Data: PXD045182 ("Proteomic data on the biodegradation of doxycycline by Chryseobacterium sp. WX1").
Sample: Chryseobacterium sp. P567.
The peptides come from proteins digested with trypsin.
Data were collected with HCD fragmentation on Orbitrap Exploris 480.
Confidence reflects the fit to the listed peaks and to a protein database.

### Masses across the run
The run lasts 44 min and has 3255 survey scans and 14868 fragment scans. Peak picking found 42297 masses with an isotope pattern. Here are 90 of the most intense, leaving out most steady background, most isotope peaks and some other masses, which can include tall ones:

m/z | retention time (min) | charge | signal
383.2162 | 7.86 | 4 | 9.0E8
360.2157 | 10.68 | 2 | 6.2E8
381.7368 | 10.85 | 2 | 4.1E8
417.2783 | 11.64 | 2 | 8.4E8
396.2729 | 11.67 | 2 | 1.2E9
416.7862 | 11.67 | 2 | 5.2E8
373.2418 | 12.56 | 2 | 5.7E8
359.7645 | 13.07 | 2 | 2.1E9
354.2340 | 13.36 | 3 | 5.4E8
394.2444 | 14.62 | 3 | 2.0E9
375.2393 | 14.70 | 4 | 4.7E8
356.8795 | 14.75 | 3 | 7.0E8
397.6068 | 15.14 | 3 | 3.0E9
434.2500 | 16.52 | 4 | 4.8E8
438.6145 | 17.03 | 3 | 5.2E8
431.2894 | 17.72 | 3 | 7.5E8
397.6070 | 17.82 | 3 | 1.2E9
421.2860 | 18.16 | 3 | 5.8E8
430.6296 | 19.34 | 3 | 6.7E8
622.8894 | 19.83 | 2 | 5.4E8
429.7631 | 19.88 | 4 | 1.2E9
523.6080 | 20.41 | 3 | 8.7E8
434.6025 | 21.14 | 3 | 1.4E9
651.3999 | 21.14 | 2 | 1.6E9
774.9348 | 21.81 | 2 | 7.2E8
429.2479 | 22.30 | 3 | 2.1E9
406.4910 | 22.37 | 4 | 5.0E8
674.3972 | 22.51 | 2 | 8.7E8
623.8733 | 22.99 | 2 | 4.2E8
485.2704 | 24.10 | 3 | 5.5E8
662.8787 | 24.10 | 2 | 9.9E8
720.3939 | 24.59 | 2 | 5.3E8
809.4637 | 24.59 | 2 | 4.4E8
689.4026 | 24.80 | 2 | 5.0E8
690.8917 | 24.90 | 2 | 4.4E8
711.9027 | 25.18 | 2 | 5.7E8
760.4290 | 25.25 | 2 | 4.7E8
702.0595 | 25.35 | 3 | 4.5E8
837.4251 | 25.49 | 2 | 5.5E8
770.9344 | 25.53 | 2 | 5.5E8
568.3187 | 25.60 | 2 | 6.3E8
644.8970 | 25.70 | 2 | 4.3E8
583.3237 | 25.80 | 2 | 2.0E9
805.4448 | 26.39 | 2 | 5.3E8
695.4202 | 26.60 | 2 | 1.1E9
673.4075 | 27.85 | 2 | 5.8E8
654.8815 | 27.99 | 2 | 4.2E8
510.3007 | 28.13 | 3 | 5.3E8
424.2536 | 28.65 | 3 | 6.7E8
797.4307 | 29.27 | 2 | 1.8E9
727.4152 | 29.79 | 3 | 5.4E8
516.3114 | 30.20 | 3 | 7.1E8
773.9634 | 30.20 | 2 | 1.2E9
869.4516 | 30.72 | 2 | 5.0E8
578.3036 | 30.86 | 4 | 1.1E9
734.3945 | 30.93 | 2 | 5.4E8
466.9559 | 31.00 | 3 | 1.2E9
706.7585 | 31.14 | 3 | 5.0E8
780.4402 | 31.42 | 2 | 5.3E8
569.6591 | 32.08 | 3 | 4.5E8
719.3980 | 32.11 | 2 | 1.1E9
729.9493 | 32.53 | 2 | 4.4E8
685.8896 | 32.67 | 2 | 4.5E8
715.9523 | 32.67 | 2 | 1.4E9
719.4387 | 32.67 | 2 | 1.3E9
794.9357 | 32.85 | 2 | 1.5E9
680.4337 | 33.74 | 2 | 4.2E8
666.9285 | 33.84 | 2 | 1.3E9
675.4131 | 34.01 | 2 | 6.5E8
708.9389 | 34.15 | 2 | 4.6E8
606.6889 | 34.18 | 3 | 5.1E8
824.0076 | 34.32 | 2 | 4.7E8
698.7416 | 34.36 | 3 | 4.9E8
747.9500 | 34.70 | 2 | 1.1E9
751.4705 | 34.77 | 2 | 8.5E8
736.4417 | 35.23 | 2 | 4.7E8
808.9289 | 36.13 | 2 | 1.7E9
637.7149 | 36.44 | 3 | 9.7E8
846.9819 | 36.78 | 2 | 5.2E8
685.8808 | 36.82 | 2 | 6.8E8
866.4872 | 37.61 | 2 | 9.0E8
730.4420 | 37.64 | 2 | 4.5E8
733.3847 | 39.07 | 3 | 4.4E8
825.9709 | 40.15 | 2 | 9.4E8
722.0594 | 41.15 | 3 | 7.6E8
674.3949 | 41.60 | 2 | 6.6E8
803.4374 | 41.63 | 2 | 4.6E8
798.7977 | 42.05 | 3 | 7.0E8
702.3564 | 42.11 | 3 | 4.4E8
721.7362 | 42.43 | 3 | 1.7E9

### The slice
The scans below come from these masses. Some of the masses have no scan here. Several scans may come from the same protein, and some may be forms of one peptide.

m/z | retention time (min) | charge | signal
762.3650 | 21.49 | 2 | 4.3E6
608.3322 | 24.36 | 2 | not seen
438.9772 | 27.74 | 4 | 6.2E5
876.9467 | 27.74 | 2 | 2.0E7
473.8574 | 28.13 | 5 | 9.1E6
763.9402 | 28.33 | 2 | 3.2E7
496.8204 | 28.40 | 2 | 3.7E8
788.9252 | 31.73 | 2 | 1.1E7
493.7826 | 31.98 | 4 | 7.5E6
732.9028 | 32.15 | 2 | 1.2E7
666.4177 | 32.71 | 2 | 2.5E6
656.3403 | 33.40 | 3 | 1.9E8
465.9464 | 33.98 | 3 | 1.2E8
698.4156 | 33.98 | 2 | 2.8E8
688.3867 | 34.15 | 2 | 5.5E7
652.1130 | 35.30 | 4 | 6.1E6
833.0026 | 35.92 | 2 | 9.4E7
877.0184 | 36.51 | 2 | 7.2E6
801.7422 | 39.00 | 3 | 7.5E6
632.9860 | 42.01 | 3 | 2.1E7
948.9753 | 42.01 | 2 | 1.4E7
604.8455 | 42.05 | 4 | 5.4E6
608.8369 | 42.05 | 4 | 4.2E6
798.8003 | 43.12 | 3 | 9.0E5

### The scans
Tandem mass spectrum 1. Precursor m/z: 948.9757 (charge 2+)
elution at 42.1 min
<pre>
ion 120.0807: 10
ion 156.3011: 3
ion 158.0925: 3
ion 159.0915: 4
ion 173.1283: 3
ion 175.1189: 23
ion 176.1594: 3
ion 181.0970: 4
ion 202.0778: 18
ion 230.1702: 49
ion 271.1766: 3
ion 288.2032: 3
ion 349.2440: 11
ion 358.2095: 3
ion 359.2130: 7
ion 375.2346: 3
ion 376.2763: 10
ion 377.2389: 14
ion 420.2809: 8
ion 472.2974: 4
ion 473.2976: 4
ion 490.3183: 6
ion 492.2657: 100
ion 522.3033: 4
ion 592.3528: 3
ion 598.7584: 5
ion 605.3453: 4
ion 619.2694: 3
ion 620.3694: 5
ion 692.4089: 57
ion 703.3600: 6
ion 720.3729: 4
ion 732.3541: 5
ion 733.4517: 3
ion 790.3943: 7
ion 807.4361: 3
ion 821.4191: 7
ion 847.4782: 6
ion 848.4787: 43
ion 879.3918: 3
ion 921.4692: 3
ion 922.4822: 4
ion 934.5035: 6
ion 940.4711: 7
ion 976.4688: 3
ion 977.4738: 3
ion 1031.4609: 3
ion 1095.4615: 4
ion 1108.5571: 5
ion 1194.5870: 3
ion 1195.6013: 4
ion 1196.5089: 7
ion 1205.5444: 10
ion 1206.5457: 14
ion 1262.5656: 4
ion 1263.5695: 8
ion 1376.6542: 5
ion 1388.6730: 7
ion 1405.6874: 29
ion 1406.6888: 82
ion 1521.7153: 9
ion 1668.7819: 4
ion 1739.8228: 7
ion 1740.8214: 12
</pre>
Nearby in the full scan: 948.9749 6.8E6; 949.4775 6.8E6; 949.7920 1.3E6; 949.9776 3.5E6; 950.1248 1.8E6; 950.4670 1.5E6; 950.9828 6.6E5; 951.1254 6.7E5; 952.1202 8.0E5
Proposed peptide: [TMT6plex]-FDPNSWNDGIFSIR (99%)
From: DUF3098 domain-containing protein (AOB46_04820, A0A0N0ZX23, Chryseobacterium indologenes)
Ions assigned: {"y1 +R": 175.1189, "y2 +I": 288.2032, "y3 +S": 375.2346, "y4 +F": 522.3033, "y6 +GI": 692.4089, "y7 +D": 807.4361, "y10 +SWN": 1194.5870, "y12 +PN": 1405.6874, "b1 +[TMT6plex]-F": 377.2389, "b2 +D": 492.2657, "b4 +PN": 703.3600, "b5 +S": 790.3943, "b6 +W": 976.4688, "b8 +ND": 1205.5444, "b9 +G": 1262.5656, "y1-NH3": 158.0925, "y2-NH3": 271.1766, "y3-NH3": 358.2095, "a1": 349.2440, "precursor-NH3++": 940.4711, "imm F": 120.0807, "imm W": 159.0915, "whole tag": 230.1702, "b6 iso1": 977.4738, "b8 iso1": 1206.5457}

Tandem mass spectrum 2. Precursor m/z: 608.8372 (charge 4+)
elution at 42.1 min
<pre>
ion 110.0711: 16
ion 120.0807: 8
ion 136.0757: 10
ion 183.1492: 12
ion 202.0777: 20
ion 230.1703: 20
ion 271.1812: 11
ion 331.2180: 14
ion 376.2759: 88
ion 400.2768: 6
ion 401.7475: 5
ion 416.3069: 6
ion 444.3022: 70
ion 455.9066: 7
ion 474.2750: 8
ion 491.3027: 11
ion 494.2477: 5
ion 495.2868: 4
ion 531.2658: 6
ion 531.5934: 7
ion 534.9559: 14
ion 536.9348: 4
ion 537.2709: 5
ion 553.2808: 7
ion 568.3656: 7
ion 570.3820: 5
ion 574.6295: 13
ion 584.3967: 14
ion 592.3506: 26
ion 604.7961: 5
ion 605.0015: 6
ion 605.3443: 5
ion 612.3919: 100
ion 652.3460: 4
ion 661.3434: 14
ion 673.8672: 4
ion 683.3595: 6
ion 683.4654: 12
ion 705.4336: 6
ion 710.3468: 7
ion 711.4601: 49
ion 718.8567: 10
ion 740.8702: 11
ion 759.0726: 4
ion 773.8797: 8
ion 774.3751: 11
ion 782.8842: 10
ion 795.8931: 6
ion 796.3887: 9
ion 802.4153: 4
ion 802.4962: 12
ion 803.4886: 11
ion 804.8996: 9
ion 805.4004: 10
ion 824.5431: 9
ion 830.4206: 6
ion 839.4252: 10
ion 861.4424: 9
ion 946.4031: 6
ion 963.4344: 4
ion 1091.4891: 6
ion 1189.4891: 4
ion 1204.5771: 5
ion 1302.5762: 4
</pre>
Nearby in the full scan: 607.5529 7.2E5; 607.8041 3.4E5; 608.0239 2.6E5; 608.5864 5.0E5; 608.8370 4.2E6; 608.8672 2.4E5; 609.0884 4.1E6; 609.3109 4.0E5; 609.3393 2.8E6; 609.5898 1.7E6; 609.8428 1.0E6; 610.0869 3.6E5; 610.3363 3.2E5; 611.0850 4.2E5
Proposed peptide: unassigned

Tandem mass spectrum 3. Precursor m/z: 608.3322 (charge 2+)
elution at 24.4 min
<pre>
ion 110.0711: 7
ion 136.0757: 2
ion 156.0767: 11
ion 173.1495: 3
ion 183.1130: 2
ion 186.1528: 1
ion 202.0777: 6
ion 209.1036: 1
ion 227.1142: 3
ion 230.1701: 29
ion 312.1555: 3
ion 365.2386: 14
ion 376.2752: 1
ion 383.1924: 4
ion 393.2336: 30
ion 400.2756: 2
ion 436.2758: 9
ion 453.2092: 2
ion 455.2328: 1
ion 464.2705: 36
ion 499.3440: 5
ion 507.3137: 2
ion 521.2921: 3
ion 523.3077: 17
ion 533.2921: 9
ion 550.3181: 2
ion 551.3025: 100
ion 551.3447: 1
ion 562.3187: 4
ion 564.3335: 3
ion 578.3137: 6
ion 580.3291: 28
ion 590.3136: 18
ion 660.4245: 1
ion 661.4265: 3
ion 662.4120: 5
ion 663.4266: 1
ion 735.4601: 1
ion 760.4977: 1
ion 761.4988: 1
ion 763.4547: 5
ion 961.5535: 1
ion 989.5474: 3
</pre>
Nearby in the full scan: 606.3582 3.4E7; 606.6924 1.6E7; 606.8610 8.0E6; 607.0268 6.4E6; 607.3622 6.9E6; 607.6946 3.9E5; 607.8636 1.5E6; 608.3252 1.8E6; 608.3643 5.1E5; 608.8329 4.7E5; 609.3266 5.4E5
Proposed peptide: [TMT6plex]-GLVYTPEAH (85%) or something unlisted (15%)
From: Large ribosomal subunit protein bL25 (rplY, A0A1Z3W7D0, Chryseobacterium indologenes)
Ions assigned: {"y1 +H": 156.0767, "y2 +A": 227.1142, "y4 +PE": 453.2092, "b2 +[TMT6plex]-GL": 400.2756, "b3 +V": 499.3440, "b4 +Y": 662.4120, "b5 +T": 763.4547, "b7 +PE": 989.5474, "y2-H2O": 209.1036, "a5": 735.4601, "a7": 961.5535, "imm H": 110.0711, "imm Y": 136.0757, "whole tag": 230.1701}

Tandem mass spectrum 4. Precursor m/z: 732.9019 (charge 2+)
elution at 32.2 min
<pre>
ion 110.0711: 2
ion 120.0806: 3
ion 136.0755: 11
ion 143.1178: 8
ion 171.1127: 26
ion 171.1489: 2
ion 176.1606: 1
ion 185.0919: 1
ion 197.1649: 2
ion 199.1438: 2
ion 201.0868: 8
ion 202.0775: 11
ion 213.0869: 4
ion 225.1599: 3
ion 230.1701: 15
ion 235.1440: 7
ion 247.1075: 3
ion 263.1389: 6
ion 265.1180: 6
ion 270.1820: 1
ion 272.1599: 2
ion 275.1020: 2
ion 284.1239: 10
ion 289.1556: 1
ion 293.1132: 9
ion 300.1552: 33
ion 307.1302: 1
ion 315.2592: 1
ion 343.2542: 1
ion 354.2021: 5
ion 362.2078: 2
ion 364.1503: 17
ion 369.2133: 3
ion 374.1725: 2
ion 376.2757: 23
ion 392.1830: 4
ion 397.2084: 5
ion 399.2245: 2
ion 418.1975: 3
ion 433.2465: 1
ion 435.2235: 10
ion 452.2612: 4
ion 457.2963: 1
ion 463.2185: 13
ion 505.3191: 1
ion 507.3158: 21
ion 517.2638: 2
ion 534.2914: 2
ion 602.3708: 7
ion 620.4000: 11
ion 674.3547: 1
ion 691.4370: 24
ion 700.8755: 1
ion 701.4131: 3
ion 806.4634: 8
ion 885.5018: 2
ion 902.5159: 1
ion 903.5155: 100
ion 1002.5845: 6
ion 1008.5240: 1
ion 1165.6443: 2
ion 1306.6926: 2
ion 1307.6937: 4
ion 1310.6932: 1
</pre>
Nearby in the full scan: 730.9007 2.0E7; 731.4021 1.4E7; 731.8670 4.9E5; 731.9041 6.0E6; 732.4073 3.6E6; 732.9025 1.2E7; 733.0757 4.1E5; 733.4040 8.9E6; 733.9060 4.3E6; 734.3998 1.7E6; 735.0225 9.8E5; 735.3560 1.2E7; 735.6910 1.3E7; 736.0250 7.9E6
Proposed peptide: VAEYVPDALMK[TMT6plex] (99%)
From: VWA domain-containing protein (EU348_11680, A0A411DND8, Chryseobacterium indologenes)
Ions assigned: {"y1 +K[TMT6plex]": 376.2757, "y2 +M": 507.3158, "y3 +L": 620.4000, "y4 +A": 691.4370, "y5 +D": 806.4634, "y6 +P": 903.5155, "y6++": 452.2612, "y7 +V": 1002.5845, "y8 +Y": 1165.6443, "b2 +VA": 171.1127, "b3 +E": 300.1552, "b4 +Y": 463.2185, "y6-H2O": 885.5018, "a2": 143.1178, "a3": 272.1599, "a4": 435.2235, "PD-CO internal": 185.0919, "AE internal": 201.0868, "PD internal": 213.0869, "YV-CO internal": 235.1440, "YV internal": 263.1389, "EY-CO internal": 265.1180, "EY-H2O internal": 275.1020, "PDA internal": 284.1239, "EY internal": 293.1132, "AEY internal": 364.1503, "EYV-H2O internal": 374.1725, "EYV internal": 392.1830, "PDAL internal": 397.2084, "imm Y": 136.0755, "whole tag": 230.1701}

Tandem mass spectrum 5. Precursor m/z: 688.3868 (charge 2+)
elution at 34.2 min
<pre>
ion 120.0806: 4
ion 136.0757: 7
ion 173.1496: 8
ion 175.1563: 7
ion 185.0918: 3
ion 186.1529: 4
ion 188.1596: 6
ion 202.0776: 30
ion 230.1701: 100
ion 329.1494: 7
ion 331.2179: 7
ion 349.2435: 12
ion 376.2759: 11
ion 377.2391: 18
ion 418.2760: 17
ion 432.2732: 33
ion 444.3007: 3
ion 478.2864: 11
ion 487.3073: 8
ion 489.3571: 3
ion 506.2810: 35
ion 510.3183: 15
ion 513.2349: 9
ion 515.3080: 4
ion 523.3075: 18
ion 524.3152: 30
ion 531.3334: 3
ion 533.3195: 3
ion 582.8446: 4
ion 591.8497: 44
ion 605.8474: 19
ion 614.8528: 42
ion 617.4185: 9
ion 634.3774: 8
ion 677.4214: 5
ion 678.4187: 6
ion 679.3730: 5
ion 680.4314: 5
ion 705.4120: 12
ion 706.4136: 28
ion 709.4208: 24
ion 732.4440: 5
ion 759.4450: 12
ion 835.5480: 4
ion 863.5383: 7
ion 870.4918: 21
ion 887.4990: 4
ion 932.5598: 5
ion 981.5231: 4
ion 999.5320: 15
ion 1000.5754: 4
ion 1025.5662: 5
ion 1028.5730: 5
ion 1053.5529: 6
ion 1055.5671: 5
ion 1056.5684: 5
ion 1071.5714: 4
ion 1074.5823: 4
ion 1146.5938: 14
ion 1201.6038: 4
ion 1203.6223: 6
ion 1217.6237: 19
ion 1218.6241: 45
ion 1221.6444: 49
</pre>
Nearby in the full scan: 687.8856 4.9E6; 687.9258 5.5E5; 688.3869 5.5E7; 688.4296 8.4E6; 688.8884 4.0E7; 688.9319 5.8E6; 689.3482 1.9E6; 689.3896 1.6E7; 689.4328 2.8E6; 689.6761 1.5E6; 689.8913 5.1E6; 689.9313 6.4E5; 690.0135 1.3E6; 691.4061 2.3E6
Proposed peptide: [TMT6plex]-FEK[TMT6plex]PSYF (95%)
From: VWA domain-containing protein (EU348_11680, A0A411DND8, Chryseobacterium indologenes)
Ions assigned: {"y2 +YF": 329.1494, "y4 +PS": 513.2349, "y5 +K[TMT6plex]": 870.4918, "y6 +E": 999.5320, "b1 +[TMT6plex]-F": 377.2391, "b2 +E": 506.2810, "b3 +K[TMT6plex]": 863.5383, "b5++ +PS": 524.3152, "b6++ +Y": 605.8474, "y6-H2O": 981.5231, "b5-H2O++": 515.3080, "a1": 349.2435, "a2": 478.2864, "a3": 835.5480, "K[TMT6plex]PSY internal": 705.4120, "imm F": 120.0806, "imm Y": 136.0757, "whole tag": 230.1701}

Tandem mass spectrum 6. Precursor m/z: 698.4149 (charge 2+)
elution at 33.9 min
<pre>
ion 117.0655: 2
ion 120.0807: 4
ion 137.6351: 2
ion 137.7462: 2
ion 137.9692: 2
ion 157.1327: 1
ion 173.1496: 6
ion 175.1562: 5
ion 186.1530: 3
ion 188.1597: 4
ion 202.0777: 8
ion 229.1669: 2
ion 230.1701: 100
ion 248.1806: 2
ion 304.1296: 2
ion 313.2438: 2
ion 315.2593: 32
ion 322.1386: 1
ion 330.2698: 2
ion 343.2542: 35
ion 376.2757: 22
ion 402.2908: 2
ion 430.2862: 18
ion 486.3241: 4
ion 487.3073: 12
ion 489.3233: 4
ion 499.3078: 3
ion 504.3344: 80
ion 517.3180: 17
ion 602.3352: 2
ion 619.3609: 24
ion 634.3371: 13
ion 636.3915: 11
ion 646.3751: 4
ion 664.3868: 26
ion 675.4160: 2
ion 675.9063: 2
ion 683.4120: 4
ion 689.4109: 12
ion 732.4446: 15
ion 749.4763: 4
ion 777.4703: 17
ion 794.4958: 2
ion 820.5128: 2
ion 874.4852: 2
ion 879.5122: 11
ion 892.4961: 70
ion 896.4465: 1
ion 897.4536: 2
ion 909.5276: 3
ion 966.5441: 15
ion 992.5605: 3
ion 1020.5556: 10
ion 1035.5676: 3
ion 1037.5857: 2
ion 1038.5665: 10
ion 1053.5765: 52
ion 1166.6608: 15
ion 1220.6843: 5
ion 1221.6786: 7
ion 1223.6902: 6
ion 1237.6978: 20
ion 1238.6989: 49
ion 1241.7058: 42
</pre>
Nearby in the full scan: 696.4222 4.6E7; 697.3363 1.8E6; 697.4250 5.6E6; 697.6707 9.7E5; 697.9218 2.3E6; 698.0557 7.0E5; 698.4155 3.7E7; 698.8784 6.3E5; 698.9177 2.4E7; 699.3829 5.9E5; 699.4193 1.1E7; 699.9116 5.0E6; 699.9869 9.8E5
Proposed peptide: [TMT6plex]-ISSFIDQK[TMT6plex] (99%)
From: VWA domain-containing protein (EU348_11680, A0A411DND8, Chryseobacterium indologenes)
Ions assigned: {"y1 +K[TMT6plex]": 376.2757, "y2 +Q": 504.3344, "y3 +D": 619.3609, "y4 +I": 732.4446, "y5 +F": 879.5122, "y6 +S": 966.5441, "y7 +S": 1053.5765, "b1 +[TMT6plex]-I": 343.2542, "b2 +S": 430.2862, "b3 +S": 517.3180, "b4 +F": 664.3868, "b5 +I": 777.4703, "b6 +D": 892.4961, "b7 +Q": 1020.5556, "y2-H2O": 486.3241, "y2-NH3": 487.3073, "y3-NH3": 602.3352, "y7-H2O": 1035.5676, "b3-H2O": 499.3078, "b4-H2O": 646.3751, "b6-H2O": 874.4852, "a1": 315.2593, "a2": 402.2908, "a3": 489.3233, "a4": 636.3915, "a5": 749.4763, "a7": 992.5605, "precursor-H2O++": 689.4109, "SSF-H2O internal": 304.1296, "SSF internal": 322.1386, "imm F": 120.0807, "whole tag": 230.1701}

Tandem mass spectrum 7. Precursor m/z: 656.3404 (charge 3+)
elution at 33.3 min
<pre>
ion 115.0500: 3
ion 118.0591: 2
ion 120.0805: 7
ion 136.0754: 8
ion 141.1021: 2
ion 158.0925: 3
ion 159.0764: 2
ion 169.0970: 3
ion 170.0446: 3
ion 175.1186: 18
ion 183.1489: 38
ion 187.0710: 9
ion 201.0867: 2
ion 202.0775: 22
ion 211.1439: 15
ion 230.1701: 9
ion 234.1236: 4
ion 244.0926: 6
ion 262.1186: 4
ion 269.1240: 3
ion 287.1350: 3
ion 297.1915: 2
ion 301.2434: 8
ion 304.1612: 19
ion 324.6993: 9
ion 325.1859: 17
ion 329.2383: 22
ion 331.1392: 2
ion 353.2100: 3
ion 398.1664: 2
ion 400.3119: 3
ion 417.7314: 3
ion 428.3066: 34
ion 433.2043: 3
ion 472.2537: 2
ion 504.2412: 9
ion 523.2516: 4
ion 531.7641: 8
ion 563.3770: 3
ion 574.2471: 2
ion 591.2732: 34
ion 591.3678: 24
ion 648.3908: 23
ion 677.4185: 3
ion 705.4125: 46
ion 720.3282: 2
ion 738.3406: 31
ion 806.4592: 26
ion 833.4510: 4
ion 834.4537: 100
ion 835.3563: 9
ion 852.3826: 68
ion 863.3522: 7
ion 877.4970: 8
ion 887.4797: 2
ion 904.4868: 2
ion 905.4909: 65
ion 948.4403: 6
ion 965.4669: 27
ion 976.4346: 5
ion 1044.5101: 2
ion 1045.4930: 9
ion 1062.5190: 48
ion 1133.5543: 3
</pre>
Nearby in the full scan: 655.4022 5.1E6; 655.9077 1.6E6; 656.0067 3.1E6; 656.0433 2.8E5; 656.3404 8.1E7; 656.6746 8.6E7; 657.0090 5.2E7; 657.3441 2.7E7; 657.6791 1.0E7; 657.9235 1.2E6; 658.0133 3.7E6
Proposed peptide: [TMT6plex]-VVYGGEAPLNFSAEER (99%)
From: Large ribosomal subunit protein bL25 (rplY, A0A1Z3W7D0, Chryseobacterium indologenes)
Ions assigned: {"y1 +R": 175.1186, "y2 +E": 304.1612, "y3 +E": 433.2043, "y4 +A": 504.2412, "y5 +S": 591.2732, "y6 +F": 738.3406, "y7 +N": 852.3826, "y8 +L": 965.4669, "y9 +P": 1062.5190, "y9++": 531.7641, "y10 +A": 1133.5543, "b1 +[TMT6plex]-V": 329.2383, "b2 +V": 428.3066, "b3 +Y": 591.3678, "b4 +G": 648.3908, "b5 +G": 705.4125, "b6 +E": 834.4537, "b7 +A": 905.4909, "y1-NH3": 158.0925, "y2-NH3": 287.1350, "y5-NH3": 574.2471, "y6-H2O": 720.3282, "y7-NH3": 835.3563, "y8-NH3": 948.4403, "y9-H2O": 1044.5101, "y9-NH3": 1045.4930, "y9-NH3++": 523.2516, "b7-H2O": 887.4797, "a1": 301.2434, "a2": 400.3119, "a3": 563.3770, "a5": 677.4185, "a6": 806.4592, "a7": 877.4970, "GG internal": 115.0500, "AP-CO internal": 141.1021, "SA internal": 159.0764, "AP internal": 169.0970, "PL-CO internal": 183.1489, "GE internal": 187.0710, "EA internal": 201.0867, "PL internal": 211.1439, "NF-CO internal": 234.1236, "GGE internal": 244.0926, "NF internal": 262.1186, "PLN internal": 325.1859, "PLNF internal": 472.2537, "imm F": 120.0805, "imm Y": 136.0754, "whole tag": 230.1701}

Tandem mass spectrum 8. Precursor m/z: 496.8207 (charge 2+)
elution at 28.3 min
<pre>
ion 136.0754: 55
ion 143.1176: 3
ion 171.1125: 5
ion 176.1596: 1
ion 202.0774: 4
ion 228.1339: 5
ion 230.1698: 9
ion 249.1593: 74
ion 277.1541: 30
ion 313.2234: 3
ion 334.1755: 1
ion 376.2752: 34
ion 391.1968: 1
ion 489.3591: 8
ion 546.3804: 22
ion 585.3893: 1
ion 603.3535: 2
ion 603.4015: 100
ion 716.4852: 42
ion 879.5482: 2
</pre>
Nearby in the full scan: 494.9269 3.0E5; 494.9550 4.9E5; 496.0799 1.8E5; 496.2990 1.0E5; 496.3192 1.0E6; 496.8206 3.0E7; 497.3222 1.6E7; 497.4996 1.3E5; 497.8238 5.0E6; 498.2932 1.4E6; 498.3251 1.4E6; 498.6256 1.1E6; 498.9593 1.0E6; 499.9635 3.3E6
Proposed peptide: LYIGGIK[TMT6plex] (99%)
From: Large ribosomal subunit protein bL25 (rplY, A0A1Z3W7D0, Chryseobacterium indologenes)
Ions assigned: {"y1 +K[TMT6plex]": 376.2752, "y2 +I": 489.3591, "y3 +G": 546.3804, "y4 +G": 603.4015, "y5 +I": 716.4852, "y6 +Y": 879.5482, "b2 +LY": 277.1541, "y4-H2O": 585.3893, "a2": 249.1593, "IG-CO internal": 143.1176, "IG internal": 171.1125, "IGG internal": 228.1339, "YIG internal": 334.1755, "YIGG internal": 391.1968, "imm Y": 136.0754, "whole tag": 230.1698}

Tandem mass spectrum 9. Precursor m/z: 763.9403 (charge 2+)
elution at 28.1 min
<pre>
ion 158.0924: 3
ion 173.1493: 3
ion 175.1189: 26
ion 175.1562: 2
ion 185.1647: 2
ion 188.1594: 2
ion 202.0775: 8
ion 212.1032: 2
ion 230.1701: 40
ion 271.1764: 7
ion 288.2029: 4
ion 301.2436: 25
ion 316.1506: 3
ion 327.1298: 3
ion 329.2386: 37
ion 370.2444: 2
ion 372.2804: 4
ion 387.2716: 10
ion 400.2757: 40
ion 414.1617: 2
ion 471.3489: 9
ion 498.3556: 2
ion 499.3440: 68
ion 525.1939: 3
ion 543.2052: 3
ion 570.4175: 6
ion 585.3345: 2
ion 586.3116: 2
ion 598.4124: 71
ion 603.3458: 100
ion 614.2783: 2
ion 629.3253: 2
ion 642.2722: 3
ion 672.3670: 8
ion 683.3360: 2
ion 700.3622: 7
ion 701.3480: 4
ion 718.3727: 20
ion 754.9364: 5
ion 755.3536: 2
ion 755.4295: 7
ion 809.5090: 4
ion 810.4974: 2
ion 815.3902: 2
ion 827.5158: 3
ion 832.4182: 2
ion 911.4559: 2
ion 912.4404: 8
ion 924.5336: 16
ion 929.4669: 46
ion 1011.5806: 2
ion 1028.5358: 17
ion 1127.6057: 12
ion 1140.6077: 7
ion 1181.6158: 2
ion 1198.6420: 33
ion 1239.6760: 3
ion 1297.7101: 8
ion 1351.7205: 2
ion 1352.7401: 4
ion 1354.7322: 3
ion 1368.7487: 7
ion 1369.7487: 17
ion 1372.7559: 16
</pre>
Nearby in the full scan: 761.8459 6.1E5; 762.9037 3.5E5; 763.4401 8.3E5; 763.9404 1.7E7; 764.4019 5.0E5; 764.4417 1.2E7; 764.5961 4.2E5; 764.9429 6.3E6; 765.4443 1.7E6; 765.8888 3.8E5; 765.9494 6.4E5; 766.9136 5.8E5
Proposed peptide: [TMT6plex]-VAVVPNN[Deamidated]SEVIR (99%)
From: VWA domain-containing protein (EU348_11680, A0A411DND8, Chryseobacterium indologenes)
Ions assigned: {"y1 +R": 175.1189, "y2 +I": 288.2029, "y3 +V": 387.2716, "y5 +SE": 603.3458, "y6 +N[Deamidated]": 718.3727, "y7 +N": 832.4182, "y8 +P": 929.4669, "y9 +V": 1028.5358, "y10 +V": 1127.6057, "y11 +A": 1198.6420, "b1 +[TMT6plex]-V": 329.2386, "b2 +A": 400.2757, "b3 +V": 499.3440, "b4 +V": 598.4124, "b6 +PN": 809.5090, "b7 +N[Deamidated]": 924.5336, "b9 +SE": 1140.6077, "b10 +V": 1239.6760, "y1-NH3": 158.0924, "y2-NH3": 271.1764, "y3-NH3": 370.2444, "y5-H2O": 585.3345, "y6-H2O": 700.3622, "y6-NH3": 701.3480, "y7-NH3": 815.3902, "y8-H2O": 911.4559, "y8-NH3": 912.4404, "y11-NH3": 1181.6158, "a1": 301.2436, "a2": 372.2804, "a3": 471.3489, "a4": 570.4175, "precursor-H2O++": 754.9364, "precursor-NH3++": 755.4295, "PN internal": 212.1032, "SEV internal": 316.1506, "PNN[Deamidated] internal": 327.1298, "PNN[Deamidated]S internal": 414.1617, "PNN[Deamidated]SE internal": 543.2052, "PNN[Deamidated]SEV internal": 642.2722, "whole tag": 230.1701}

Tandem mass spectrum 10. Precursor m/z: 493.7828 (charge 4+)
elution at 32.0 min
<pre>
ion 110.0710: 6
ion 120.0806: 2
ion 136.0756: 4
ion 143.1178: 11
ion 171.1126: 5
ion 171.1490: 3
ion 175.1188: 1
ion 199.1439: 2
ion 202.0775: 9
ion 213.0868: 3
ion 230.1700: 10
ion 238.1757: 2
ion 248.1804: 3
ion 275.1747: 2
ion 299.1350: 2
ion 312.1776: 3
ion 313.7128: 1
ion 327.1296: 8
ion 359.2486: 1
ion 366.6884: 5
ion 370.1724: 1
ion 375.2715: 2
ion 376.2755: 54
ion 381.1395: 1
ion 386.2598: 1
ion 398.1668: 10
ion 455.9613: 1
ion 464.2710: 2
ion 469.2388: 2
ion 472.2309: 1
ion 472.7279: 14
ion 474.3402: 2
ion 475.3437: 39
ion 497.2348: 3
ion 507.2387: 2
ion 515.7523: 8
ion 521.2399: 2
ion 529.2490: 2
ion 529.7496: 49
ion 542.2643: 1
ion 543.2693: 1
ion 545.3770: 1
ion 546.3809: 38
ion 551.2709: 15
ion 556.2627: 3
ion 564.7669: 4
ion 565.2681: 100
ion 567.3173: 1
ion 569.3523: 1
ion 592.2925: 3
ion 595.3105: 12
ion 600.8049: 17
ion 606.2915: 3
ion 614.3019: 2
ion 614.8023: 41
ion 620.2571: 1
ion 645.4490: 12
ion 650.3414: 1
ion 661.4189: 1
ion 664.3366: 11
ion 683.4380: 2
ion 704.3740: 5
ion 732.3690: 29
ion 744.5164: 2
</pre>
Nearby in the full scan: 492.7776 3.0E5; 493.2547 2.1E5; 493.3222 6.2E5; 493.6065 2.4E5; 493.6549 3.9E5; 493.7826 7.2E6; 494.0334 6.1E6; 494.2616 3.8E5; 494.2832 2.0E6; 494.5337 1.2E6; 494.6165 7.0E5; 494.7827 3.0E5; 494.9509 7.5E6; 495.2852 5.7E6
Proposed peptide: [TMT6plex]-SFMHPDNAVVVAVK[TMT6plex] (99%)
From: Large ribosomal subunit protein bL25 (rplY, A0A1Z3W7D0, Chryseobacterium indologenes)
Ions assigned: {"y1 +K[TMT6plex]": 376.2755, "y2 +V": 475.3437, "y2++": 238.1757, "y3 +A": 546.3809, "y4 +V": 645.4490, "y5 +V": 744.5164, "b2 +[TMT6plex]-SF": 464.2710, "b3 +M": 595.3105, "b4 +H": 732.3690, "b4++": 366.6884, "b6++ +PD": 472.7279, "b7++ +N": 529.7496, "b8++ +A": 565.2681, "b9++ +V": 614.8023, "b10++ +V": 664.3366, "y1-NH3": 359.2486, "b7-NH3++": 521.2399, "b8-H2O++": 556.2627, "b9-NH3++": 606.2915, "a3": 567.3173, "a4": 704.3740, "AV-CO internal": 143.1178, "AV internal": 171.1126, "VV-CO internal": 171.1490, "VV internal": 199.1439, "PD internal": 213.0868, "PDN internal": 327.1296, "PDNA internal": 398.1668, "PDNAV internal": 497.2348, "imm H": 110.0710, "imm F": 120.0806, "whole tag": 230.1700}

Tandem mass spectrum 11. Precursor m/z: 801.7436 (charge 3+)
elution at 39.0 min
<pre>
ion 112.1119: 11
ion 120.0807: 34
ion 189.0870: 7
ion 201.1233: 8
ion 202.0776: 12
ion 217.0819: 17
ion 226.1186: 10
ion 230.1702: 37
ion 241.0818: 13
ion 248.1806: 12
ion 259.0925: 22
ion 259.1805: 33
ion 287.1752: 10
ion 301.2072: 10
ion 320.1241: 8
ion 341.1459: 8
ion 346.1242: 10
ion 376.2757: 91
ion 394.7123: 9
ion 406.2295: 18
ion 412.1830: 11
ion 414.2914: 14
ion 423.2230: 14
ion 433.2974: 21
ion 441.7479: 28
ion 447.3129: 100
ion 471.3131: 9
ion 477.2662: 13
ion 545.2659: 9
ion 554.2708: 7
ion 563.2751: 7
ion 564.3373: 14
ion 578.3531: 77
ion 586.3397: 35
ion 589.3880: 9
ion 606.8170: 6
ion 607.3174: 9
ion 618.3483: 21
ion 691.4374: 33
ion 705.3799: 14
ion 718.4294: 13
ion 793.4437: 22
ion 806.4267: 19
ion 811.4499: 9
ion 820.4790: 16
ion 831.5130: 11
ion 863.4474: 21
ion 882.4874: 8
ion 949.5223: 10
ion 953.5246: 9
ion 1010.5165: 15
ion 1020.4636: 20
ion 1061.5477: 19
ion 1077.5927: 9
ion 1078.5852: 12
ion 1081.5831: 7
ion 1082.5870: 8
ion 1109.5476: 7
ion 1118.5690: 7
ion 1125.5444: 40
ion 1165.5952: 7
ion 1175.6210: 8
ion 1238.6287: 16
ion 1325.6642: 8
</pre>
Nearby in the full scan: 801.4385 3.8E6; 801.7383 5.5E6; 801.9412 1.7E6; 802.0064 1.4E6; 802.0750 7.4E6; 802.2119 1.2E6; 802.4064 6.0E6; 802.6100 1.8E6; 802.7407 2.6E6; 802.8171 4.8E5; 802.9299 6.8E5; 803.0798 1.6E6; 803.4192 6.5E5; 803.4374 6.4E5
Proposed peptide: [TMT6plex]-AIGM[Oxidation]STGFDLSEEELMAK[TMT6plex] (99%)
From: VWA domain-containing protein (EU348_11680, A0A411DND8, Chryseobacterium indologenes)
Ions assigned: {"y1 +K[TMT6plex]": 376.2757, "y2 +A": 447.3129, "y3 +M": 578.3531, "y4 +L": 691.4374, "y5 +E": 820.4790, "y6 +E": 949.5223, "y8 +SE": 1165.5952, "b1 +[TMT6plex]-A": 301.2072, "b2 +I": 414.2914, "b3 +G": 471.3131, "b4 +M[Oxidation]": 618.3483, "b5 +S": 705.3799, "b6 +T": 806.4267, "b7 +G": 863.4474, "b8 +F": 1010.5165, "b9 +D": 1125.5444, "b10 +L": 1238.6287, "b11 +S": 1325.6642, "y7-NH3": 1061.5477, "ST internal": 189.0870, "LS internal": 201.1233, "SE internal": 217.0819, "EE-H2O internal": 241.0818, "EE internal": 259.0925, "GFD internal": 320.1241, "SEE internal": 346.1242, "imm F": 120.0807, "whole tag": 230.1702}

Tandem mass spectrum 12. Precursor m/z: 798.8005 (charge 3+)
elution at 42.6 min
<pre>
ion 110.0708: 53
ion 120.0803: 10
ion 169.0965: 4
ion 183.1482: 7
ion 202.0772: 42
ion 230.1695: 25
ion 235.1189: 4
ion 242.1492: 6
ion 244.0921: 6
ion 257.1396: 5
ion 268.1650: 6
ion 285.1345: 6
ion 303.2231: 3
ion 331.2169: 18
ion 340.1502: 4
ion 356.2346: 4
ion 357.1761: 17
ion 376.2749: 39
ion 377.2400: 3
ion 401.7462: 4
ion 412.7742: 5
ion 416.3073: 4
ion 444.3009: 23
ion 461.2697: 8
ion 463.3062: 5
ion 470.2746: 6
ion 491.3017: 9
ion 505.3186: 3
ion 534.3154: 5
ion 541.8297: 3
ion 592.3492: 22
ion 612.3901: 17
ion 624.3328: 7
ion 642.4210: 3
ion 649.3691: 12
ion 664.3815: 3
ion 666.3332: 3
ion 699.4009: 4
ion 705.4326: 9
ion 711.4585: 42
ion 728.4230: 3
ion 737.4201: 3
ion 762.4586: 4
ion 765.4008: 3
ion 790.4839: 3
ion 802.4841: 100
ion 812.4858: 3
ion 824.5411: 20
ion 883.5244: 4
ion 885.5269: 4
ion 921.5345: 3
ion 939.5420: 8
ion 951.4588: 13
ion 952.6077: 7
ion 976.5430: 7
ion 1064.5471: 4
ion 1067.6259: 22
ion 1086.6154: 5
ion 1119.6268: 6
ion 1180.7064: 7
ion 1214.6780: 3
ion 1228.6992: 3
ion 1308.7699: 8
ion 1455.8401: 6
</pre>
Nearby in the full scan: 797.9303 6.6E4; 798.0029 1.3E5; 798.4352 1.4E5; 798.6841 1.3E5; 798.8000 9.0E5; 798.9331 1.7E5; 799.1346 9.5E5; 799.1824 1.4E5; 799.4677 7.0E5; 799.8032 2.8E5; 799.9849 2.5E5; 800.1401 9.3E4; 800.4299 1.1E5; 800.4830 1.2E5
Proposed peptide: [TMT6plex]-TIPAVLQDIQFHPITDK[TMT6plex] (99%)
From: Large ribosomal subunit protein bL25 (rplY, A0A1Z3W7D0, Chryseobacterium indologenes)
Ions assigned: {"y1 +K[TMT6plex]": 376.2749, "y2 +D": 491.3017, "y3 +T": 592.3492, "y4 +I": 705.4326, "y5 +P": 802.4841, "y5++": 401.7462, "y6 +H": 939.5420, "y6++": 470.2746, "y7 +F": 1086.6154, "y8 +Q": 1214.6780, "y9++ +I": 664.3815, "b1 +[TMT6plex]-T": 331.2169, "b2 +I": 444.3009, "b4 +PA": 612.3901, "b5 +V": 711.4585, "b6 +L": 824.5411, "b7 +Q": 952.6077, "b8 +D": 1067.6259, "b9 +I": 1180.7064, "b10 +Q": 1308.7699, "b11 +F": 1455.8401, "y6-H2O": 921.5345, "y6-H2O++": 461.2697, "a1": 303.2231, "a2": 416.3073, "PA internal": 169.0965, "HP internal": 235.1189, "LQ internal": 242.1492, "QD internal": 244.0921, "FH-CO internal": 257.1396, "PAV internal": 268.1650, "FH internal": 285.1345, "LQD internal": 357.1761, "PAVLQD internal": 624.3328, "imm H": 110.0708, "imm F": 120.0803, "whole tag": 230.1695}

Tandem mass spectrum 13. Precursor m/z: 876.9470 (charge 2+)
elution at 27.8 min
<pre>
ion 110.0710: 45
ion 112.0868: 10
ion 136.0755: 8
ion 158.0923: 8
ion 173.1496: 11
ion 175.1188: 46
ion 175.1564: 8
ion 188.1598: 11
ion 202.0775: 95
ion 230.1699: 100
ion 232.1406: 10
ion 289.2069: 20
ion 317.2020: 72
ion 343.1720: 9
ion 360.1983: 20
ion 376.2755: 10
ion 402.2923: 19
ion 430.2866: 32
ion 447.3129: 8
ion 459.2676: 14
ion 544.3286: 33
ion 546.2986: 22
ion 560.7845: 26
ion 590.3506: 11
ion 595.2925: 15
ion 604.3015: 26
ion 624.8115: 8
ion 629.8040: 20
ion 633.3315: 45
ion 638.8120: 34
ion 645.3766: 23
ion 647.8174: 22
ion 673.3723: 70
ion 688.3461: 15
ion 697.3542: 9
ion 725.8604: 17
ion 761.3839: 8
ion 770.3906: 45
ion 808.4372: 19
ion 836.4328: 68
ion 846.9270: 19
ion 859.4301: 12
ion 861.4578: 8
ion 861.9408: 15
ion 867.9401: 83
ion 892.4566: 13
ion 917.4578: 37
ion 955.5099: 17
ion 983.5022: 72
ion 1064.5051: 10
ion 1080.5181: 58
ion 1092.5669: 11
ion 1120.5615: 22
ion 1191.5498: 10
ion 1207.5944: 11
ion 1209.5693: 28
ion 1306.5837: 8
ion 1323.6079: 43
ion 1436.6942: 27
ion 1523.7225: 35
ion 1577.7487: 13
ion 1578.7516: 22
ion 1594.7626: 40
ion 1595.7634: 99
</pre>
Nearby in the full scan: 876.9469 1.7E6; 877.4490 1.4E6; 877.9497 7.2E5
Proposed peptide: [TMT6plex]-SLNEYFHSSVGAGR (99%)
From: VWA domain-containing protein (EU348_11680, A0A411DND8, Chryseobacterium indologenes)
Ions assigned: {"y1 +R": 175.1188, "y2 +G": 232.1406, "y4 +GA": 360.1983, "y5 +V": 459.2676, "y6 +S": 546.2986, "y7 +S": 633.3315, "y8 +H": 770.3906, "y9 +F": 917.4578, "y10 +Y": 1080.5181, "y11 +E": 1209.5693, "y12 +N": 1323.6079, "y13 +L": 1436.6942, "b1 +[TMT6plex]-S": 317.2020, "b2 +L": 430.2866, "b3 +N": 544.3286, "b4 +E": 673.3723, "b5 +Y": 836.4328, "b6 +F": 983.5022, "b7 +H": 1120.5615, "b7++": 560.7845, "b8 +S": 1207.5944, "b8++": 604.3015, "b9++ +S": 647.8174, "b10++ +V": 697.3542, "b11++ +G": 725.8604, "b12++ +A": 761.3839, "y1-NH3": 158.0923, "y4-NH3": 343.1720, "y11-H2O": 1191.5498, "y12-NH3": 1306.5837, "b8-H2O++": 595.2925, "b9-H2O++": 638.8120, "b10-H2O++": 688.3461, "a1": 289.2069, "a2": 402.2923, "a4": 645.3766, "a5": 808.4372, "a6": 955.5099, "a7": 1092.5669, "precursor-H2O++": 867.9401, "imm H": 110.0710, "imm R-NH3": 112.0868, "imm Y": 136.0755, "whole tag": 230.1699}

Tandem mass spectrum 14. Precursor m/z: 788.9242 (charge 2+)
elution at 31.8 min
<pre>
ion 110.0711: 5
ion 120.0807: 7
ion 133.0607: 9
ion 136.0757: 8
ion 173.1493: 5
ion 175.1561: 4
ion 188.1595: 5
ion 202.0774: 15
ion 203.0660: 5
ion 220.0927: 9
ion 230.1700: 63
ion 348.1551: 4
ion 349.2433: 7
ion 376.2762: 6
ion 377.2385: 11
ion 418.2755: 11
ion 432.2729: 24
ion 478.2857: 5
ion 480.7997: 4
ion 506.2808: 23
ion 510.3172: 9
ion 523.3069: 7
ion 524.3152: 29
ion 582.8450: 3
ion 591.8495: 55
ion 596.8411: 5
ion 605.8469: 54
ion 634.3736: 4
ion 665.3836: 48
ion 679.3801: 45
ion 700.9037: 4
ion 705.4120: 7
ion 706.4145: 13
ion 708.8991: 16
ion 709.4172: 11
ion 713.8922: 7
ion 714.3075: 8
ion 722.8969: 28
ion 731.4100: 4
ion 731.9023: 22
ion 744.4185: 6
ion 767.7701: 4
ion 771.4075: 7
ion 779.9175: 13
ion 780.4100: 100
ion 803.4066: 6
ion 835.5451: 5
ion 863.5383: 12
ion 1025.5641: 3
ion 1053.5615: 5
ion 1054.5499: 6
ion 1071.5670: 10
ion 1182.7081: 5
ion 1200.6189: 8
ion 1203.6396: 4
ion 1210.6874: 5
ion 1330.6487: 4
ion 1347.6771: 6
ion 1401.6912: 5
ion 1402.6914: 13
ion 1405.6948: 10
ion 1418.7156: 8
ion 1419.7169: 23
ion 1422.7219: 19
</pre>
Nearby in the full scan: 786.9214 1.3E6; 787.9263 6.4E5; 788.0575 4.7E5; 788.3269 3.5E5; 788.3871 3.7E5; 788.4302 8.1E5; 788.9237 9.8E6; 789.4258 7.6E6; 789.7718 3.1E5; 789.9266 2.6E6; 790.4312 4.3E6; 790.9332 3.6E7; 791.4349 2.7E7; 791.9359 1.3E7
Relative to scan 5, the neutral mass is about 201.07 Da heavier. Shared peaks include that scan's b1, b2, b3, b5++ and b6++. Moved by the same mass: that scan's y4 to 714.3075 (y6 here), y5 to 1071.5670 (y7 here), y6 to 1200.6189 (y8 here).
Proposed peptide: [TMT6plex]-FEK[TMT6plex]PSYFSN (99%)
From: VWA domain-containing protein (EU348_11680, A0A411DND8, Chryseobacterium indologenes)
Ions assigned: {"y1 +N": 133.0607, "y2 +S": 220.0927, "y6": 714.3075, "y7 +K[TMT6plex]": 1071.5670, "y8 +E": 1200.6189, "b1 +[TMT6plex]-F": 377.2385, "b2 +E": 506.2808, "b3 +K[TMT6plex]": 863.5383, "b4++ +P": 480.7997, "b5++ +S": 524.3152, "b6 +Y": 1210.6874, "b6++": 605.8469, "b7++ +F": 679.3801, "b8++ +S": 722.8969, "y2-NH3": 203.0660, "y7-H2O": 1053.5615, "y7-NH3": 1054.5499, "b6-H2O++": 596.8411, "b8-H2O++": 713.8922, "a1": 349.2433, "a2": 478.2857, "a3": 835.5451, "precursor-H2O++": 779.9175, "precursor-NH3++": 780.4100, "PSY internal": 348.1551, "K[TMT6plex]PSY internal": 705.4120, "imm F": 120.0807, "imm Y": 136.0757, "whole tag": 230.1700}

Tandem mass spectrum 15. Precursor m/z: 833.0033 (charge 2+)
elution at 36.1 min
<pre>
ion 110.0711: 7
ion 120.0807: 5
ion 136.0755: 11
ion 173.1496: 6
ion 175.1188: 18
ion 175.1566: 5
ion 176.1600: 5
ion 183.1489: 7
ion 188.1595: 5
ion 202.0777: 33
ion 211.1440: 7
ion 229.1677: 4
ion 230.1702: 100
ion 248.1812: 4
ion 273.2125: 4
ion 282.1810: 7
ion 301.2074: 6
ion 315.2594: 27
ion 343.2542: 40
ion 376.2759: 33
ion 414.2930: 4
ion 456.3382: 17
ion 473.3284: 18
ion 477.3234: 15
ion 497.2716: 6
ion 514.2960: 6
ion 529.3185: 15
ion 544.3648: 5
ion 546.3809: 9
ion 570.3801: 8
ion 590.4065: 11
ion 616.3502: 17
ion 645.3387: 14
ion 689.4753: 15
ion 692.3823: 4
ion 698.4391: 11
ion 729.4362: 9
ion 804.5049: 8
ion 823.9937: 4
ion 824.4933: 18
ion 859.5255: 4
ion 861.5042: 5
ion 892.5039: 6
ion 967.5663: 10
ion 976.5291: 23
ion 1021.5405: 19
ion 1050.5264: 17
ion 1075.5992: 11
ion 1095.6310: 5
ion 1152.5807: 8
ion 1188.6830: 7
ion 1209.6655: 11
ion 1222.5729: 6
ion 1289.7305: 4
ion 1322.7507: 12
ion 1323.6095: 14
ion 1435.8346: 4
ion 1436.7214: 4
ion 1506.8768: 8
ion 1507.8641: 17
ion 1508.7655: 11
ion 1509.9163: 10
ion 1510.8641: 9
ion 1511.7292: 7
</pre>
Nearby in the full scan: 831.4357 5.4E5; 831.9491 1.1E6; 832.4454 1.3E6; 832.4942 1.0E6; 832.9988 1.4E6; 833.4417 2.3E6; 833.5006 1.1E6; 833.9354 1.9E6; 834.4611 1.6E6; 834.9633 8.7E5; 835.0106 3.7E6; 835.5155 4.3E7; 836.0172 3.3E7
Proposed peptide: [TMT6plex]-IINQYDVLTK[TMT6plex] (99%)
From: a variant or close relative of VWA domain-containing protein (EU348_11680, A0A411DND8, Chryseobacterium indologenes)
Ions assigned: {"y1 +K[TMT6plex]": 376.2759, "y2 +T": 477.3234, "y3 +L": 590.4065, "y4 +V": 689.4753, "y5 +D": 804.5049, "y6 +Y": 967.5663, "y7 +Q": 1095.6310, "y8 +N": 1209.6655, "y9 +I": 1322.7507, "b1 +[TMT6plex]-I": 343.2542, "b2 +I": 456.3382, "b3 +N": 570.3801, "b4 +Q": 698.4391, "b5 +Y": 861.5042, "b6 +D": 976.5291, "b7 +V": 1075.5992, "b8 +L": 1188.6830, "b9 +T": 1289.7305, "a1": 315.2594, "precursor-H2O++": 823.9937, "precursor-NH3++": 824.4933, "imm Y": 136.0755, "whole tag": 230.1702}

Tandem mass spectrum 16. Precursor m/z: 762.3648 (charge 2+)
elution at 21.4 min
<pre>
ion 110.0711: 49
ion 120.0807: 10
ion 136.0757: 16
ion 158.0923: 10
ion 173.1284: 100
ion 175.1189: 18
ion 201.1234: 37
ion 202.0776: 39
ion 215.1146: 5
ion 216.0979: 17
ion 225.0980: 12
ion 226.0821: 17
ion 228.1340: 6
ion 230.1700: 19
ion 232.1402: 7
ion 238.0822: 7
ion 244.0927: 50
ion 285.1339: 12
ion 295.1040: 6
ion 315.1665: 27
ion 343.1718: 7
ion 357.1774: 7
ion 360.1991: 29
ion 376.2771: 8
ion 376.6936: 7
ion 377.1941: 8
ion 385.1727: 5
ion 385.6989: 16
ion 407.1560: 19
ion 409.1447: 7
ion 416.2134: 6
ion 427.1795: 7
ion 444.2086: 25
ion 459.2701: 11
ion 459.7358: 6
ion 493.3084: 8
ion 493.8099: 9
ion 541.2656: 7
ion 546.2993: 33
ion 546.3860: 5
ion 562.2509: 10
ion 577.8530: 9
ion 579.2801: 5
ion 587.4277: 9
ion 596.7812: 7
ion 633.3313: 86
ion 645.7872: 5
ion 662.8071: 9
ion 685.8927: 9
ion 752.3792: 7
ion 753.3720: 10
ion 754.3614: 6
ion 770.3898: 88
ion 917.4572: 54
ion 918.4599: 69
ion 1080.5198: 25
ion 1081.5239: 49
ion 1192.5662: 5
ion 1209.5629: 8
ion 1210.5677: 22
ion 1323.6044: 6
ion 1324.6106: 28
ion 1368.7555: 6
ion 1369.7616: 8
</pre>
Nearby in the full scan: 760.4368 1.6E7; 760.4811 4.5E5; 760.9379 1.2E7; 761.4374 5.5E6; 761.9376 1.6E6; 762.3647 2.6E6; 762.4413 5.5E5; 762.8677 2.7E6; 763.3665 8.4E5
Against scan 13, the neutral mass is about 229.16 Da lighter. Shared peaks include that scan's y5, y6, y7, y8, y9, y10, y11 and y12. Moved by the same mass: that scan's b2 to 201.1234, b3 to 315.1665, b4 to 444.2086.
Proposed peptide: SLNEYFHSSVGAGR (99%)
From: VWA domain-containing protein (EU348_11680, A0A411DND8, Chryseobacterium indologenes)
Ions assigned: {"y1 +R": 175.1189, "y2 +G": 232.1402, "y4 +GA": 360.1991, "y5 +V": 459.2701, "y6 +S": 546.2993, "y7 +S": 633.3313, "y8 +H": 770.3898, "y8++": 385.6989, "y9 +F": 917.4572, "y10 +Y": 1080.5198, "y11 +E": 1209.5629, "y12 +N": 1323.6044, "b2 +SL": 201.1234, "b3 +N": 315.1665, "b4 +E": 444.2086, "y1-NH3": 158.0923, "y2-NH3": 215.1146, "y4-NH3": 343.1718, "y8-H2O": 752.3792, "y8-H2O++": 376.6936, "b4-NH3": 427.1795, "a2": 173.1284, "a4": 416.2134, "NE-CO internal": 216.0979, "HS internal": 225.0980, "NE-H2O internal": 226.0821, "LN internal": 228.1340, "NE internal": 244.0927, "FH internal": 285.1339, "LNE internal": 357.1774, "NEY internal": 407.1560, "imm H": 110.0711, "imm F": 120.0807, "imm Y": 136.0757}

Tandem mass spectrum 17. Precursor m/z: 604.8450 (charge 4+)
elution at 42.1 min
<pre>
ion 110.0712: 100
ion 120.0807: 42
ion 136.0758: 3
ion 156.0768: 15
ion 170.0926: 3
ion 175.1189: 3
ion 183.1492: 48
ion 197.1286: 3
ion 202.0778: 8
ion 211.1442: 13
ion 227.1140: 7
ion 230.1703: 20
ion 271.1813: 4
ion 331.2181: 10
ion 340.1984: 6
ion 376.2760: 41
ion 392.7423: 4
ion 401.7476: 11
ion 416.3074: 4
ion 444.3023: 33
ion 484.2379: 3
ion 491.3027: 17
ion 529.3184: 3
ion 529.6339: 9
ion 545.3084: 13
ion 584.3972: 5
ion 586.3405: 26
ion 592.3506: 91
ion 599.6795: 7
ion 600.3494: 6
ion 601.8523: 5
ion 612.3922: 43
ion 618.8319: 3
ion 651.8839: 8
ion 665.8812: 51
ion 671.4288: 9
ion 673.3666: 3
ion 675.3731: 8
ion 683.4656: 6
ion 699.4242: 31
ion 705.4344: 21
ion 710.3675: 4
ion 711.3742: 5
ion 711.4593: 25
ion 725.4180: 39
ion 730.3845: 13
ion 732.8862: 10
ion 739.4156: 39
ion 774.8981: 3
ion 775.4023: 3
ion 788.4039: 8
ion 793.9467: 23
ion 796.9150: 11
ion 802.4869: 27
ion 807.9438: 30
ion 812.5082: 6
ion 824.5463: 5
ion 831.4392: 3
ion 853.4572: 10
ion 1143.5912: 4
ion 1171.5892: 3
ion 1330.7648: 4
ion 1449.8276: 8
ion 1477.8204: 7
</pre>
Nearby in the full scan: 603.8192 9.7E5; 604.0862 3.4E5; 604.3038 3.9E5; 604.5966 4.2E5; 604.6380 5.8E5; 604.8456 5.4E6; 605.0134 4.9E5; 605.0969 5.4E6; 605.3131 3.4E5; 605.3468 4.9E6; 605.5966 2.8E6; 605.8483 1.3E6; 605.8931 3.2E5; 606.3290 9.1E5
Proposed peptide: not identified

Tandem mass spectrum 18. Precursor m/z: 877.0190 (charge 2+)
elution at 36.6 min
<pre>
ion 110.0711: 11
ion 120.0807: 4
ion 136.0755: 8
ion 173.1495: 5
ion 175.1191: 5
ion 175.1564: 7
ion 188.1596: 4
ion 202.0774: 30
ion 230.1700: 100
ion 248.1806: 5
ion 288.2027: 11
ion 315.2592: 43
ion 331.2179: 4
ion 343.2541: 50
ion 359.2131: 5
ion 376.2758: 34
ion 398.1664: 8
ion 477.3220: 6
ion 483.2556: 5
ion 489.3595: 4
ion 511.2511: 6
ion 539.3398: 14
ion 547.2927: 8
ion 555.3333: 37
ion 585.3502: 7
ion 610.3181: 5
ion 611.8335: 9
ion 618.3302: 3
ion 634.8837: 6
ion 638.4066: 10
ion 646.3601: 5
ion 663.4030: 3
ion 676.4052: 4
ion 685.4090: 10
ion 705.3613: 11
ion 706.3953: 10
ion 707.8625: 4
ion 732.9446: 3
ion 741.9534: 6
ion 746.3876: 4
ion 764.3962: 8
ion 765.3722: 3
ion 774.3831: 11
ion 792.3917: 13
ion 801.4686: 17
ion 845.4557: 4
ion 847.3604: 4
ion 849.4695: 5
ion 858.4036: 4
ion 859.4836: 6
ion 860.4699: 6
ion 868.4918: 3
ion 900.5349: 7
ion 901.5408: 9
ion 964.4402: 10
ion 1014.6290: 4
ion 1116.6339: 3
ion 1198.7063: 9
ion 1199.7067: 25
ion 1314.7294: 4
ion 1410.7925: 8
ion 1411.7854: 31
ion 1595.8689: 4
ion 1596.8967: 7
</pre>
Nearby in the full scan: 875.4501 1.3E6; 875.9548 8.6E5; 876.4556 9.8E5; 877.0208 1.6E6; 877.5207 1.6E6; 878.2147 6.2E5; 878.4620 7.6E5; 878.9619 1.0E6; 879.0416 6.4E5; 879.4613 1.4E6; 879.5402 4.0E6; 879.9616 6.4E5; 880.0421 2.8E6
Proposed peptide: [TMT6plex]-IPN[Deamidated]GQIVYVYK[TMT6plex] (98%)
From: VWA domain-containing protein (EU348_11680, A0A411DND8, Chryseobacterium indologenes)
Ions assigned: {"y1 +K[TMT6plex]": 376.2758, "y2 +Y": 539.3398, "y3 +V": 638.4066, "y4 +Y": 801.4686, "y5 +V": 900.5349, "y8 +GQI": 1198.7063, "y10 +PN[Deamidated]": 1410.7925, "b1 +[TMT6plex]-I": 343.2541, "b3 +PN[Deamidated]": 555.3333, "a1": 315.2592, "PN[Deamidated]GQ internal": 398.1664, "PN[Deamidated]GQI internal": 511.2511, "PN[Deamidated]GQIV internal": 610.3181, "imm Y": 136.0755, "whole tag": 230.1700}

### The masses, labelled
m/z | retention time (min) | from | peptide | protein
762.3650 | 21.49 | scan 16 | SLNEYFHSSVGAGR | VWA domain-containing protein (A0A411DND8)
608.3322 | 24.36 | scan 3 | [TMT6plex]-GLVYTPEAH | rplY
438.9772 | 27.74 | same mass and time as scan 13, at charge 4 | [TMT6plex]-SLNEYFHSSVGAGR | VWA domain-containing protein (A0A411DND8)
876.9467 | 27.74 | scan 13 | [TMT6plex]-SLNEYFHSSVGAGR | VWA domain-containing protein (A0A411DND8)
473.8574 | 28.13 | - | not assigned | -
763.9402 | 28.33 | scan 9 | [TMT6plex]-VAVVPNN[Deamidated]SEVIR | VWA domain-containing protein (A0A411DND8)
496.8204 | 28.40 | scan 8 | LYIGGIK[TMT6plex] | rplY
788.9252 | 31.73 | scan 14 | [TMT6plex]-FEK[TMT6plex]PSYFSN | VWA domain-containing protein (A0A411DND8)
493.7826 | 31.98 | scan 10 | [TMT6plex]-SFMHPDNAVVVAVK[TMT6plex] | rplY
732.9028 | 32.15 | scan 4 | VAEYVPDALMK[TMT6plex] | VWA domain-containing protein (A0A411DND8)
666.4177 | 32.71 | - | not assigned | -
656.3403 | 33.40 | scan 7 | [TMT6plex]-VVYGGEAPLNFSAEER | rplY
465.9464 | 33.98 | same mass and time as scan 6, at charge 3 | [TMT6plex]-ISSFIDQK[TMT6plex] | VWA domain-containing protein (A0A411DND8)
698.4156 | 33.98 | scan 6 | [TMT6plex]-ISSFIDQK[TMT6plex] | VWA domain-containing protein (A0A411DND8)
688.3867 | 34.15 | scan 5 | [TMT6plex]-FEK[TMT6plex]PSYF | VWA domain-containing protein (A0A411DND8)
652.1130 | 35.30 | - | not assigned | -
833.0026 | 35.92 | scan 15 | [TMT6plex]-IINQYDVLTK[TMT6plex] | a variant or close relative of VWA domain-containing protein (A0A411DND8)
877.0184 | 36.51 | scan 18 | [TMT6plex]-IPN[Deamidated]GQIVYVYK[TMT6plex] | VWA domain-containing protein (A0A411DND8)
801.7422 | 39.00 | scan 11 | [TMT6plex]-AIGM[Oxidation]STGFDLSEEELMAK[TMT6plex] | VWA domain-containing protein (A0A411DND8)
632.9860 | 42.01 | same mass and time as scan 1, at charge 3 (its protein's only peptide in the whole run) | [TMT6plex]-FDPNSWNDGIFSIR | DUF3098 domain-containing protein (A0A0N0ZX23) (rests on one peptide)
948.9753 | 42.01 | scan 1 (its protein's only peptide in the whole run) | [TMT6plex]-FDPNSWNDGIFSIR | DUF3098 domain-containing protein (A0A0N0ZX23) (rests on one peptide)
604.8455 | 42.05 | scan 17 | not assigned | -
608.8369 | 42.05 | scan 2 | not assigned | -
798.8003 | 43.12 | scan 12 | [TMT6plex]-TIPAVLQDIQFHPITDK[TMT6plex] | rplY

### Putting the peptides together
- Scans 3, 7, 8, 10 and 12: 5 peptides of Large ribosomal subunit protein bL25 (rplY, A0A1Z3W7D0, Chryseobacterium indologenes). These scans cover residues 31-46, 50-58, 68-84, 153-159 and 164-177 of its 217 residues.
- Scans 4, 5, 6, 9, 11, 13, 14, 15, 16 and 18: 9 peptides of VWA domain-containing protein (EU348_11680, A0A411DND8, Chryseobacterium indologenes) or of its close relatives.